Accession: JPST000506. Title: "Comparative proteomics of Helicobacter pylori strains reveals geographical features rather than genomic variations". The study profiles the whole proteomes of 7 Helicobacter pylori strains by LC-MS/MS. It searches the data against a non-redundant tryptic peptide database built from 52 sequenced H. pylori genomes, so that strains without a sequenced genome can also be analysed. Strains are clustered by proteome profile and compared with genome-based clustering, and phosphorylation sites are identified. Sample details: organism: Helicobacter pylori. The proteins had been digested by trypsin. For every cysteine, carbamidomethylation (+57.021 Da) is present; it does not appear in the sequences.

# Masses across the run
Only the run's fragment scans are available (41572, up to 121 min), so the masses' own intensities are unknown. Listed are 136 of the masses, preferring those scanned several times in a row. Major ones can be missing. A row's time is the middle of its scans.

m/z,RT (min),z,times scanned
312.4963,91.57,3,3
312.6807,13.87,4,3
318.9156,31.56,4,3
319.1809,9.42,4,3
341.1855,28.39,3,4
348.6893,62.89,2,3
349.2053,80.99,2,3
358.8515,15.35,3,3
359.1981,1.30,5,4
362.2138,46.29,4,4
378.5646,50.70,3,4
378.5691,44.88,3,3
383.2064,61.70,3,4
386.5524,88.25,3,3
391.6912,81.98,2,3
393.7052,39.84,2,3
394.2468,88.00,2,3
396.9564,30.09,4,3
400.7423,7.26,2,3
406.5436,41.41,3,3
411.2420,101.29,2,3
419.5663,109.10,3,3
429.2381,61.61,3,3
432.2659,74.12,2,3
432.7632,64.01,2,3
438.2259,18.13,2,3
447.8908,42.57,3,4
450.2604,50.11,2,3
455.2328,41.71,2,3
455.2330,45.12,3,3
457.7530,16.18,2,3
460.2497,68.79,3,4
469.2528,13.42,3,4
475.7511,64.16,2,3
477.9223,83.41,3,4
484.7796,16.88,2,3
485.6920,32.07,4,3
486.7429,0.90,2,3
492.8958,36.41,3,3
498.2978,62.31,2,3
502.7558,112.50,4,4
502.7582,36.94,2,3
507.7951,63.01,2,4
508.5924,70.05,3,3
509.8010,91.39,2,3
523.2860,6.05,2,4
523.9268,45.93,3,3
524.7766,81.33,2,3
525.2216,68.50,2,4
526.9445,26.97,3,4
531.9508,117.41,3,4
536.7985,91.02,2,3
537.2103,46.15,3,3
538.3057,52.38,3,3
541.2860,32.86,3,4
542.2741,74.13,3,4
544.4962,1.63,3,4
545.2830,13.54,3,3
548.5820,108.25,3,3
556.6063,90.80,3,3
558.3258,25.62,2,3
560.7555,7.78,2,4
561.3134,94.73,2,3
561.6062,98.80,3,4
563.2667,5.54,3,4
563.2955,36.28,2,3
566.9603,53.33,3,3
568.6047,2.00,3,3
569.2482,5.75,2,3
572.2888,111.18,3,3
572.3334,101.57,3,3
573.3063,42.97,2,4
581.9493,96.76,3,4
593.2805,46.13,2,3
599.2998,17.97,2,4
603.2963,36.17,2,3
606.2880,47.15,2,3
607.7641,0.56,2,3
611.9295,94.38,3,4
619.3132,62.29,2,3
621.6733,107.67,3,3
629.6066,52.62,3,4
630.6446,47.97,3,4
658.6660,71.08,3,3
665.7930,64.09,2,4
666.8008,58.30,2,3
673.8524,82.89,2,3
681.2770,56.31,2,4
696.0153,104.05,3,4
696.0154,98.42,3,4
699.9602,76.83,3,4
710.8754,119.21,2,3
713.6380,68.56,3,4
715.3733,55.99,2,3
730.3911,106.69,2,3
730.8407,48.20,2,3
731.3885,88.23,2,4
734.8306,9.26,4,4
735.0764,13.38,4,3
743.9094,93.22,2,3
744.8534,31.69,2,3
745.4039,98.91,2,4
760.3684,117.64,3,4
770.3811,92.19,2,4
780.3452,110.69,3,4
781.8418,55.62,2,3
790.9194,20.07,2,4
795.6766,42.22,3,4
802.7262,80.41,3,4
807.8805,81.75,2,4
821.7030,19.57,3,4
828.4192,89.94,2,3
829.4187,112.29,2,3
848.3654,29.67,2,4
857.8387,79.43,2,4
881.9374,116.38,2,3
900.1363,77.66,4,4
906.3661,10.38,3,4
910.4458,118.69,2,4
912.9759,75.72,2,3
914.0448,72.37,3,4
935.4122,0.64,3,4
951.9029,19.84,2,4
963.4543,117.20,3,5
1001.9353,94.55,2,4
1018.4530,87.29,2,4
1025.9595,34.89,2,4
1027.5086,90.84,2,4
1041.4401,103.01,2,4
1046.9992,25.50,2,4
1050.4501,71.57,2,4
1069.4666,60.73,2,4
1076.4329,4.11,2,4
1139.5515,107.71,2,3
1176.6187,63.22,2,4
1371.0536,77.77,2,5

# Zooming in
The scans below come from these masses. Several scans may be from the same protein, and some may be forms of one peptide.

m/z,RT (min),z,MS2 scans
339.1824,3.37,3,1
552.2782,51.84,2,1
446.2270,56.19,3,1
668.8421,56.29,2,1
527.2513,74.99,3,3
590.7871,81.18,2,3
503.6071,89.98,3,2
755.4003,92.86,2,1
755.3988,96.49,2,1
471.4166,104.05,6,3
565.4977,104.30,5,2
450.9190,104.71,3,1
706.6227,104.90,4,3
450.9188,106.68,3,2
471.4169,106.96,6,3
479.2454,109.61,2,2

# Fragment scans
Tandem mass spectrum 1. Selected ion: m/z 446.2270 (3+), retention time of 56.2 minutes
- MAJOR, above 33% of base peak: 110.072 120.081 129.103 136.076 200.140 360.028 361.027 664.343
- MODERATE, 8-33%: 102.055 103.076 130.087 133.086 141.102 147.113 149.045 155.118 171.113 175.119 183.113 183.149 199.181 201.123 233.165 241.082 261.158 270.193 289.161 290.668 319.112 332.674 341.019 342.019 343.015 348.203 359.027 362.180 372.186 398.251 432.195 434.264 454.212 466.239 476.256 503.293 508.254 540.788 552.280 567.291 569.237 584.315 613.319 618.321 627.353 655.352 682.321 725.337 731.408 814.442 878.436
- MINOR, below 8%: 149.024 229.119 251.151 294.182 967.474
Putative peptide: RLQEGAIDCFK 99%
Assigned peaks:
147.113	y(1)
294.182	y(2)
454.212	y(3)
569.237	y(4)
682.321	y(5)
270.193	b(2)
398.251	b(3)
584.315	b(5)
655.352	b(6)
129.103	y(1)-H2O
130.087	y(1)-NH3
567.291	b(5)-NH3
627.353	a(6)
102.055	Imm-E
120.081	Imm-F

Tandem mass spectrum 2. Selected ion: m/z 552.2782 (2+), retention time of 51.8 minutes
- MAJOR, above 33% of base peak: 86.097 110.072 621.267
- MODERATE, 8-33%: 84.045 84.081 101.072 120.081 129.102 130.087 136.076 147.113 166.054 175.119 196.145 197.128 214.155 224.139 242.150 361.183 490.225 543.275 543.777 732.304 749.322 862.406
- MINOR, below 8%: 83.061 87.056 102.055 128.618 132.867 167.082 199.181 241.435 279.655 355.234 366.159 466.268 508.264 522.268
Putative peptide: QLIQMEGER 99%
Assigned peaks:
175.119	y(1)
361.183	y(3)
490.225	y(4)
621.267	y(5)
749.322	y(6)
862.406	y(7)
242.150	b(2)
355.234	b(3)
732.304	y(6)-NH3
366.159	y(6)-H2O²⁺
224.139	b(2)-H2O
466.268	b(4)-NH3
101.072	a(1)
214.155	a(2)
543.275	prec-H2O²⁺
84.045	Imm-E-H2O
86.097	Imm-L/I
102.055	Imm-E
543.777	prec-H2O²⁺ isotope

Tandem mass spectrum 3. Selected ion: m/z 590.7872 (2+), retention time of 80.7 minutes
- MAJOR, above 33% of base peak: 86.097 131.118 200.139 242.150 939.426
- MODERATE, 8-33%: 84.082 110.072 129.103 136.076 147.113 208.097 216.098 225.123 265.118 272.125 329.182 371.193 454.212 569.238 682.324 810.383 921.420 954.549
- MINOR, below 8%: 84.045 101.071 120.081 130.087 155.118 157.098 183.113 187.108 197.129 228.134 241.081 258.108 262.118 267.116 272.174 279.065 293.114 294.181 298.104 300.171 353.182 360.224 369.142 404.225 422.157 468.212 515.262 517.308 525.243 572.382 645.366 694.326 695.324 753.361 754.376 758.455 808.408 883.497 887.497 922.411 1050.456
Compared with scan 1, the neutral mass is about 156.10 Da lighter. Recurring here: that scan's y(1), y(2), y(3), y(4) and y(5). Moved by the same mass: scan 1's b(3) to 242.150 (b(2) here).
Putative peptide: LQEGAIDCFK 99%
Assigned peaks:
147.113	y(1)
294.181	y(2)
454.212	y(3)
569.238	y(4)
682.324	y(5)
753.361	y(6)
810.383	y(7)
939.426	y(8)
242.150	b(2)
371.193	b(3)
129.103	y(1)-H2O
130.087	y(1)-NH3
921.420	y(8)-H2O
1050.456	y(9)-NH3
525.243	y(9)-H2O²⁺
225.123	b(2)-NH3
353.182	b(3)-H2O
258.108	int QE
84.045	Imm-E-H2O
84.082	Imm-K-NH3
86.097	Imm-L/I
101.071	Imm-Q
120.081	Imm-F
Likely interfering peptide: YEELQITAGR, 2+, precursor 590.31. Ions: b(2) 293.114, y(4) 404.225, b(3) 422.157, y(5) 517.308, y(6) 645.366, y(7) 758.455, y(8) 887.497

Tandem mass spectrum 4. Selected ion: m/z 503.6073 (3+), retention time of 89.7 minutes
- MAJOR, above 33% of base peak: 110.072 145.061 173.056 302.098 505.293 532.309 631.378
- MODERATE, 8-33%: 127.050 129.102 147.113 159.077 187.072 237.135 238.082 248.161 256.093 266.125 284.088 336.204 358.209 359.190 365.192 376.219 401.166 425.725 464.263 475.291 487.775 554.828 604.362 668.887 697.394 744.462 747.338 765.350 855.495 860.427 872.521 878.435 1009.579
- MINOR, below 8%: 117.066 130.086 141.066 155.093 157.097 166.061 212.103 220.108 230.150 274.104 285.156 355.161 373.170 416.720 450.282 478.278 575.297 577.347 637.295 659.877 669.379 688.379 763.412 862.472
Putative peptide: DGEVVHQLVGVQTK 99%
Assigned peaks:
147.113	y(1)
248.161	y(2)
376.219	y(3)
475.291	y(4)
532.309	y(5)
631.378	y(6)
744.462	y(7)
872.521	y(8)
1009.579	y(9)
505.293	y(9)²⁺
554.828	y(10)²⁺
604.362	y(11)²⁺
668.887	y(12)²⁺
697.394	y(13)²⁺
173.056	b(2)
302.098	b(3)
401.166	b(4)
637.295	b(6)
765.350	b(7)
878.435	b(8)
129.102	y(1)-H2O
130.086	y(1)-NH3
230.150	y(2)-H2O
358.209	y(3)-H2O
359.190	y(3)-NH3
855.495	y(8)-NH3
659.877	y(12)-H2O²⁺
284.088	b(3)-H2O
747.338	b(7)-H2O
860.427	b(8)-H2O
145.061	a(2)
274.104	a(3)
373.170	a(4)
157.097	int VG
159.077	int GE-CO
187.072	int GE
237.135	int VH
266.125	int HQ
285.156	int GVQ
336.204	int VVH
365.192	int VHQ
464.263	int VVHQ
478.278	int VHQL
110.072	Imm-H

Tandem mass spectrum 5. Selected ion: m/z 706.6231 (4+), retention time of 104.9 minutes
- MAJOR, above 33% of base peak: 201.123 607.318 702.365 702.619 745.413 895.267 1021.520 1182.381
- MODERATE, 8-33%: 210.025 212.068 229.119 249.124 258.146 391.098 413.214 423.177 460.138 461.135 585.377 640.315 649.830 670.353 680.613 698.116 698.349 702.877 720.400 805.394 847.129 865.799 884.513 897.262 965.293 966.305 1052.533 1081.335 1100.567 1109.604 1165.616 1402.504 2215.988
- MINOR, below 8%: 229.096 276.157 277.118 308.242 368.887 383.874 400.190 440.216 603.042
Putative peptide: NNGHLIEGDRPNRGEVVVFIPPHEK 90%
Assigned peaks:
276.157	y(2)
413.214	y(3)
607.318	y(5)
720.400	y(6)
865.799	y(23)³⁺
229.096	b(2)
423.177	b(4)
1052.533	b(19)²⁺
258.146	y(2)-H2O
745.413	y(13)-NH3²⁺
212.068	b(2)-NH3
1100.567	b(20)-NH3²⁺
702.365	prec-NH3⁴⁺
702.619	prec-NH3⁴⁺ isotope

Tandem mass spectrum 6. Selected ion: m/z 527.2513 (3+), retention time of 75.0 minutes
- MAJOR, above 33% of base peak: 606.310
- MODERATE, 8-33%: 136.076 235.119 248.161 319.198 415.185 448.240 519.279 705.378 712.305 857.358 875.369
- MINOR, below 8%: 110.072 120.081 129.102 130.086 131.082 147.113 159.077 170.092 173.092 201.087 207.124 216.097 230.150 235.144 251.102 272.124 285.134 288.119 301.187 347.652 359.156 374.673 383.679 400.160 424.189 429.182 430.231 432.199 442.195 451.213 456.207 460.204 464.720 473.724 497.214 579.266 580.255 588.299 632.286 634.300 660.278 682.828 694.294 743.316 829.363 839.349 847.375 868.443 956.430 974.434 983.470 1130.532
Putative peptide: GGTPHFDYVSAEATK 99%
Assigned peaks:
147.113	y(1)
248.161	y(2)
319.198	y(3)
448.240	y(4)
519.279	y(5)
606.310	y(6)
705.378	y(7)
868.443	y(8)
983.470	y(9)
1130.532	y(10)
634.300	y(11)²⁺
682.828	y(12)²⁺
216.097	b(3)
712.305	b(7)
875.369	b(8)
974.434	b(9)
129.102	y(1)-H2O
130.086	y(1)-NH3
230.150	y(2)-H2O
301.187	y(3)-H2O
430.231	y(4)-H2O
588.299	y(6)-H2O
432.199	b(5)-H2O
579.266	b(6)-H2O
694.294	b(7)-H2O
347.652	b(7)-H2O²⁺
857.358	b(8)-H2O
429.182	b(8)-H2O²⁺
956.430	b(9)-H2O
847.375	a(8)
131.082	int GT-CO
159.077	int GT
173.092	int AT
201.087	int AE
207.124	int PH-CO
235.119	int PH
272.124	int AEA
285.134	int HF
288.119	int SAE
359.156	int SAEA
400.160	int HFD
497.214	int PHFD
660.278	int PHFDY
110.072	Imm-H
120.081	Imm-F
136.076	Imm-Y

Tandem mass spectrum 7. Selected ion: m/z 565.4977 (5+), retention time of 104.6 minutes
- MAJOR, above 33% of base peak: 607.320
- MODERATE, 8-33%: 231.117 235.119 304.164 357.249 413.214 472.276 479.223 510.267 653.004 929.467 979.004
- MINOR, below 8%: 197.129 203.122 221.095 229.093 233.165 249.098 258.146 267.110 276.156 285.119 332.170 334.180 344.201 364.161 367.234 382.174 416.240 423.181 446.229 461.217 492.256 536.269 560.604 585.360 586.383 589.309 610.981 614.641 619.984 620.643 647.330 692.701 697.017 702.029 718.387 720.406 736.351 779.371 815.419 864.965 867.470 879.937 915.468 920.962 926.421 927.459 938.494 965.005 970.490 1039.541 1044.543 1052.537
Same neutral mass as scan 5, in a different charge state and at about the same time. Recurring here: scan 5's b(2), b(19)²⁺, y(2), y(3), y(5) and y(6).
Putative peptide: NNGHLIEGDRPNRGEVVVFIPPHEK 90%
Assigned peaks:
276.156	y(2)
413.214	y(3)
510.267	y(4)
607.320	y(5)
304.164	y(5)²⁺
720.406	y(6)
867.470	y(7)
229.093	b(2)
879.937	b(16)²⁺
929.467	b(17)²⁺
619.984	b(17)³⁺
979.004	b(18)²⁺
653.004	b(18)³⁺
1052.537	b(19)²⁺
702.029	b(19)³⁺
258.146	y(2)-H2O
492.256	y(4)-H2O
589.309	y(5)-H2O
920.962	b(17)-NH3²⁺
970.490	b(18)-NH3²⁺
235.119	int PH
249.098	int HE-H2O
267.110	int HE
332.170	int PPH
364.161	int PHE
461.217	int PPHE

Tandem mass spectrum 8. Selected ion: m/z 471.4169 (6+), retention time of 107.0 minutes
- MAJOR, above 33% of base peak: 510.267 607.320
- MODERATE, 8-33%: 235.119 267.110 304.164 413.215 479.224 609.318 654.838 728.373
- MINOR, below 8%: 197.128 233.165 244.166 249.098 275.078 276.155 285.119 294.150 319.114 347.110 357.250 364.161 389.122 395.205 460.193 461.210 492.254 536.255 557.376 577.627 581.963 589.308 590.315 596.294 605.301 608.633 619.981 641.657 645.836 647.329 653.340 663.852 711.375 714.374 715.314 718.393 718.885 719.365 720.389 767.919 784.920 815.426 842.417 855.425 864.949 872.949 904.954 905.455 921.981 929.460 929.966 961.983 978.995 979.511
The same neutral mass as scan 5, at another charge, but 2 min later. Recurring here: that scan's y(2), y(3) and y(5).
Putative peptide: NNGHLIEGDRPNRGEVVVFIPPHEK 90%
Assigned peaks:
276.155	y(2)
413.215	y(3)
510.267	y(4)
607.320	y(5)
304.164	y(5)²⁺
536.255	b(5)
929.460	b(17)²⁺
619.981	b(17)³⁺
978.995	b(18)²⁺
395.205	y(3)-H2O
492.254	y(4)-H2O
589.308	y(5)-H2O
235.119	int PH
249.098	int HE-H2O
267.110	int HE
364.161	int PHE
653.340	int PNRGEV
929.966	b(17)²⁺ isotope

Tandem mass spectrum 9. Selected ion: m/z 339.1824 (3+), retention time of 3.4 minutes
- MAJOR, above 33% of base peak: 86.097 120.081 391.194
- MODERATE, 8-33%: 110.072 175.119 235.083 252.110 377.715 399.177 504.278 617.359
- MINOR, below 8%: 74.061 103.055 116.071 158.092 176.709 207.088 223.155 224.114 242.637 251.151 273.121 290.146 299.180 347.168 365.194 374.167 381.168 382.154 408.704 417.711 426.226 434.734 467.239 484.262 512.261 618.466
Putative peptide: FNHIITDR 99%
Assigned peaks:
175.119	y(1)
290.146	y(2)
391.194	y(3)
504.278	y(4)
617.359	y(5)
377.715	y(6)²⁺
434.734	y(7)²⁺
399.177	b(3)
512.261	b(4)
158.092	y(1)-NH3
273.121	y(2)-NH3
374.167	y(3)-NH3
426.226	y(7)-NH3²⁺
381.168	b(3)-H2O
382.154	b(3)-NH3
223.155	int HI-CO
224.114	int NH-CO
251.151	int HI
252.110	int NH
365.194	int NHI
74.061	Imm-T
86.097	Imm-L/I
110.072	Imm-H
120.081	Imm-F

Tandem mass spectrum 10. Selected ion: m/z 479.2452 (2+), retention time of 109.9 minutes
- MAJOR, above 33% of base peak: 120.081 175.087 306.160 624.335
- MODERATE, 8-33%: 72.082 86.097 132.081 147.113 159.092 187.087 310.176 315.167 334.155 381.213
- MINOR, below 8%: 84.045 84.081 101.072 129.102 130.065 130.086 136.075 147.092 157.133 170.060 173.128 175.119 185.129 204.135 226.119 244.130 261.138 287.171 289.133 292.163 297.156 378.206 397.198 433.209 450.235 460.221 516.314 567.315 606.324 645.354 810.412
Putative peptide: FWGSVAYK 99%
Assigned peaks:
147.113	y(1)
310.176	y(2)
381.213	y(3)
567.315	y(5)
624.335	y(6)
810.412	y(7)
334.155	b(2)
129.102	y(1)-H2O
130.086	y(1)-NH3
606.324	y(6)-H2O
397.198	y(7)-NH3²⁺
306.160	a(2)
226.119	int GSV-H2O
244.130	int GSV
315.167	int GSVA
72.082	Imm-V
84.081	Imm-K-NH3
120.081	Imm-F
136.075	Imm-Y
159.092	Imm-W

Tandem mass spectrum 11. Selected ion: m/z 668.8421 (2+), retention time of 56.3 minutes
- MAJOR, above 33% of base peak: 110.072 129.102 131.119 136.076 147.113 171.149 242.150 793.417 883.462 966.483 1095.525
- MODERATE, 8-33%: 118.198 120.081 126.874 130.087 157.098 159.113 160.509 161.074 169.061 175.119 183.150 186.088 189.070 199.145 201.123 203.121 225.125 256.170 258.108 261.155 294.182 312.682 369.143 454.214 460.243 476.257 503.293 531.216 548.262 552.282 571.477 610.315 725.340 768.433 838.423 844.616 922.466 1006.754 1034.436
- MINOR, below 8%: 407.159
Compared with scan 3, the neutral mass is about 156.11 Da heavier. Recurring here: scan 3's b(2). Moved by the same mass: scan 3's y(3) to 610.315 (y(4) here), y(4) to 725.340 (y(5) here), y(5) to 838.423 (y(6) here), y(7) to 966.483 (y(8) here), y(8) to 1095.525 (y(9) here).
Putative peptide: LQEGAIDCFKR 90%
Assigned peaks:
175.119	y(1)
610.315	y(4)
725.340	y(5)
838.423	y(6)
966.483	y(8)
1095.525	y(9)
548.262	y(9)²⁺
242.150	b(2)
225.125	b(2)-NH3
258.108	int EGA
120.081	Imm-F

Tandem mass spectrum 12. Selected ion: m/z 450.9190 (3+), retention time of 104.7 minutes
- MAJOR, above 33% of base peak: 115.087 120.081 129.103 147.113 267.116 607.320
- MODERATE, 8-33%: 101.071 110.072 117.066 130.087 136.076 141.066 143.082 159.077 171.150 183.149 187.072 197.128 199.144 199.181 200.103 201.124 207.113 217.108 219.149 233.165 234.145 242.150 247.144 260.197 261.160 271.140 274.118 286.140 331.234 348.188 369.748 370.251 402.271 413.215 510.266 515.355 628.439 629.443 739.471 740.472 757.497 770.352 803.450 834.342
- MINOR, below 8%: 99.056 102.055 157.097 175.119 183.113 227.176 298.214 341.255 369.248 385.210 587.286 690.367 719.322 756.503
Against scan 7, the neutral mass is about 1472.72 Da lighter. The peaks in common include scan 7's y(3), y(4) and y(5).
Putative peptide: GEVVVFIPPHEK 99%
Assigned peaks:
147.113	y(1)
413.215	y(3)
207.113	y(3)²⁺
510.266	y(4)
607.320	y(5)
187.072	b(2)
286.140	b(3)
385.210	b(4)
129.103	y(1)-H2O
130.087	y(1)-NH3
159.077	a(2)
298.214	int VVV
102.055	Imm-E
110.072	Imm-H
120.081	Imm-F
Likely interfering peptide: AAQILAALK, 2+, precursor 449.79. Ions: b(2) 143.082, y(2) 260.197, b(3) 271.140, y(3) 331.234, y(4) 402.271, y(5) 515.355, y(6) 628.439, y(7) 756.503

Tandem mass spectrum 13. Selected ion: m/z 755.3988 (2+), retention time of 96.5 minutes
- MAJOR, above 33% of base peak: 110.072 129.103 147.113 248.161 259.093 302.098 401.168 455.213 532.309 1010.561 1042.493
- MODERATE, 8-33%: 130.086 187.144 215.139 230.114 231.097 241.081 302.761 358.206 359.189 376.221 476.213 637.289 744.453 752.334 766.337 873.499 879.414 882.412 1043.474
Compared with scan 4, this peptide measures about 0.98 Da heavier. Shared peaks include that scan's b(3), b(4), b(6), y(1), y(2), y(3), y(5) and y(7). Moved by the same mass: scan 4's b(7) to 766.337, b(8) to 879.414, y(8) to 873.499, y(9) to 1010.561.
Putative peptide: DGEVVHQ[+0.9840]LVGVQTK 99%
Assigned peaks:
147.113	y(1)
248.161	y(2)
376.221	y(3)
532.309	y(5)
744.453	y(7)
873.499	y(8)
1010.561	y(9)
302.098	b(3)
401.168	b(4)
637.289	b(6)
766.337	b(7)
879.414	b(8)
129.103	y(1)-H2O
130.086	y(1)-NH3
358.206	y(3)-H2O
359.189	y(3)-NH3
230.114	int QT
110.072	Imm-H

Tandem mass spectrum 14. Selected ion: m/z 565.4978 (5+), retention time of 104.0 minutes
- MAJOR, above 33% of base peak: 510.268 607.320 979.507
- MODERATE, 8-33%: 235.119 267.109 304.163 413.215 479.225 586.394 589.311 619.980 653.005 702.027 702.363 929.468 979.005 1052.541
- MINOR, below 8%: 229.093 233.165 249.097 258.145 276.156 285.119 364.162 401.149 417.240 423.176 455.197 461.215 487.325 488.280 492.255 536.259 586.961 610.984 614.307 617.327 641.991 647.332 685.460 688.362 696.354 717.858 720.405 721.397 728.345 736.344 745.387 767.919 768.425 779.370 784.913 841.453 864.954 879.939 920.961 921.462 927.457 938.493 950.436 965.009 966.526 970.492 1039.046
The same precursor as scan 7. The peaks in common include scan 7's b(19)²⁺, b(19)³⁺, y(2), y(3), y(4), y(5), y(5)²⁺ and y(6).
Putative peptide: NNGHLIEGDRPNRGEVVVFIPPHEK 99%
Assigned peaks:
276.156	y(2)
413.215	y(3)
510.268	y(4)
607.320	y(5)
304.163	y(5)²⁺
720.405	y(6)
229.093	b(2)
423.176	b(4)
536.259	b(5)
950.436	b(9)
879.939	b(16)²⁺
586.961	b(16)³⁺
929.468	b(17)²⁺
619.980	b(17)³⁺
979.005	b(18)²⁺
653.005	b(18)³⁺
1052.541	b(19)²⁺
702.027	b(19)³⁺
258.145	y(2)-H2O
492.255	y(4)-H2O
589.311	y(5)-H2O
920.961	b(17)-NH3²⁺
970.492	b(18)-NH3²⁺
235.119	int PH
249.097	int HE-H2O
267.109	int HE
364.162	int PHE
461.215	int PPHE
702.363	b(19)³⁺ isotope
921.462	b(17)-NH3²⁺ isotope
979.507	b(18)²⁺ isotope

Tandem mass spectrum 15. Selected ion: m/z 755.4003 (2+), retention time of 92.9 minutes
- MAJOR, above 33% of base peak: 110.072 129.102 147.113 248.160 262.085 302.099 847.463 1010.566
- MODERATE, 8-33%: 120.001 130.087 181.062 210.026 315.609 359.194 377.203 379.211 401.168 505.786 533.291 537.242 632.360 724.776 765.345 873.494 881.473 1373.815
The same precursor as scan 13, but 4 min earlier. A modification may sit on another residue here, which would move the fragments between the two sites. The peaks in common include scan 13's b(3), b(4), y(1), y(2), y(8) and y(9).
Putative peptide: DGEVVHQLVGVQ[+0.9840]TK 99%
Assigned peaks:
147.113	y(1)
248.160	y(2)
377.203	y(3)
533.291	y(5)
632.360	y(6)
873.494	y(8)
1010.566	y(9)
505.786	y(9)²⁺
302.099	b(3)
401.168	b(4)
765.345	b(7)
129.102	y(1)-H2O
130.087	y(1)-NH3
359.194	y(3)-H2O
379.211	int HQL
110.072	Imm-H

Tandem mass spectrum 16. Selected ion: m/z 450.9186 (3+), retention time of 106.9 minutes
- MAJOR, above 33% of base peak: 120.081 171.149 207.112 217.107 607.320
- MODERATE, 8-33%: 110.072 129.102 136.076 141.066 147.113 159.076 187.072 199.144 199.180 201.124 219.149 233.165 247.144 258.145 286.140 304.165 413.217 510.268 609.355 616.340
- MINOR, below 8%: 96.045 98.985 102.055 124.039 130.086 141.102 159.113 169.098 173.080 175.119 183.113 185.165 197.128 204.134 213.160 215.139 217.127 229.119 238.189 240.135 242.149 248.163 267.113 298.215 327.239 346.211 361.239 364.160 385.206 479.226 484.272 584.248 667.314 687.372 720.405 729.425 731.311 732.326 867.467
Same precursor as scan 12, but 2 min later. The peaks in common include scan 12's b(2), b(3), b(4), y(1), y(3), y(3)²⁺, y(4) and y(5).
Putative peptide: GEVVVFIPPHEK 99%
Assigned peaks:
147.113	y(1)
413.217	y(3)
207.112	y(3)²⁺
510.268	y(4)
607.320	y(5)
304.165	y(5)²⁺
720.405	y(6)
867.467	y(7)
187.072	b(2)
286.140	b(3)
385.206	b(4)
484.272	b(5)
129.102	y(1)-H2O
130.086	y(1)-NH3
159.076	a(2)
258.145	a(3)
171.149	int VV-CO
199.144	int VV
201.124	int EV-CO
219.149	int VF-CO
229.119	int EV
247.144	int VF
298.215	int VVV
346.211	int VVF
364.160	int PHE
102.055	Imm-E
110.072	Imm-H
120.081	Imm-F

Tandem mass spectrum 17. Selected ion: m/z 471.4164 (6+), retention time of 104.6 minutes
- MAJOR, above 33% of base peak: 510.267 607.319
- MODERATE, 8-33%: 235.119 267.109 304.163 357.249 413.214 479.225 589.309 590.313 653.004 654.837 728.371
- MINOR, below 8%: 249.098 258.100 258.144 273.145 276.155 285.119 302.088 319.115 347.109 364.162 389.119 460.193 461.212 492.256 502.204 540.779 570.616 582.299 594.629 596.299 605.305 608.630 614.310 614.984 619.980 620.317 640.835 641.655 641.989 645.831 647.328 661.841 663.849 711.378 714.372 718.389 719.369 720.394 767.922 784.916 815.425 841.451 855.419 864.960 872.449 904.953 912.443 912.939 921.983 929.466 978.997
The same neutral mass as scan 14, in a different charge state. Recurring here: that scan's b(17)³⁺, b(18)²⁺, b(18)³⁺, y(2), y(3), y(4), y(5) and y(5)²⁺.
Putative peptide: NNGHLIEGDRPNRGEVVVFIPPHEK 90%
Assigned peaks:
276.155	y(2)
413.214	y(3)
510.267	y(4)
607.319	y(5)
304.163	y(5)²⁺
929.466	b(17)²⁺
619.980	b(17)³⁺
978.997	b(18)²⁺
653.004	b(18)³⁺
258.144	y(2)-H2O
492.256	y(4)-H2O
589.309	y(5)-H2O
235.119	int PH
249.098	int HE-H2O
267.109	int HE
364.162	int PHE
461.212	int PPHE
620.317	b(17)³⁺ isotope

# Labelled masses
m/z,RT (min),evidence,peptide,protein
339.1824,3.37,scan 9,FNHIITDR,ribH
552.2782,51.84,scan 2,QLIQMEGER,a variant or close relative of lepB
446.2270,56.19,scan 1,RLQEGAIDCFK,ribH
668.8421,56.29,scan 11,LQEGAIDCFKR,ribH
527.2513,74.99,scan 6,GGTPHFDYVSAEATK,ribH
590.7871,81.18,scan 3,LQEGAIDCFK,ribH
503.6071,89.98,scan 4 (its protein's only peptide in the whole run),DGEVVHQLVGVQTK,trxA (rests on one peptide)
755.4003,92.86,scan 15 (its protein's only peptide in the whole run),DGEVVHQLVGVQ[+0.9840]TK,trxA (rests on one peptide)
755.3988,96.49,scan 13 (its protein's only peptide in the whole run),DGEVVHQ[+0.9840]LVGVQTK,trxA (rests on one peptide)
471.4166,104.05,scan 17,NNGHLIEGDRPNRGEVVVFIPPHEK,a variant or close relative of lepB
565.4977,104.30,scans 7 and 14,NNGHLIEGDRPNRGEVVVFIPPHEK,a variant or close relative of lepB
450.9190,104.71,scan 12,GEVVVFIPPHEK,lepB
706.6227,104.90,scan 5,NNGHLIEGDRPNRGEVVVFIPPHEK,a variant or close relative of lepB
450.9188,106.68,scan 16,GEVVVFIPPHEK,lepB
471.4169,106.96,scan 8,NNGHLIEGDRPNRGEVVVFIPPHEK,a variant or close relative of lepB
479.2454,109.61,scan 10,FWGSVAYK,lepB

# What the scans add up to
- Scans 1, 3, 6, 9 and 11: 5 peptides of 6,7-dimethyl-8-ribityllumazine synthase (ribH, A0A6F8EW73). These scans cover residues 23-41 and 85-99 of its 156 residues.
- Scans 2, 5, 7, 8, 10, 12, 14, 16 and 17: 4 peptides of Signal peptidase I (lepB, O25300) or of its close relatives.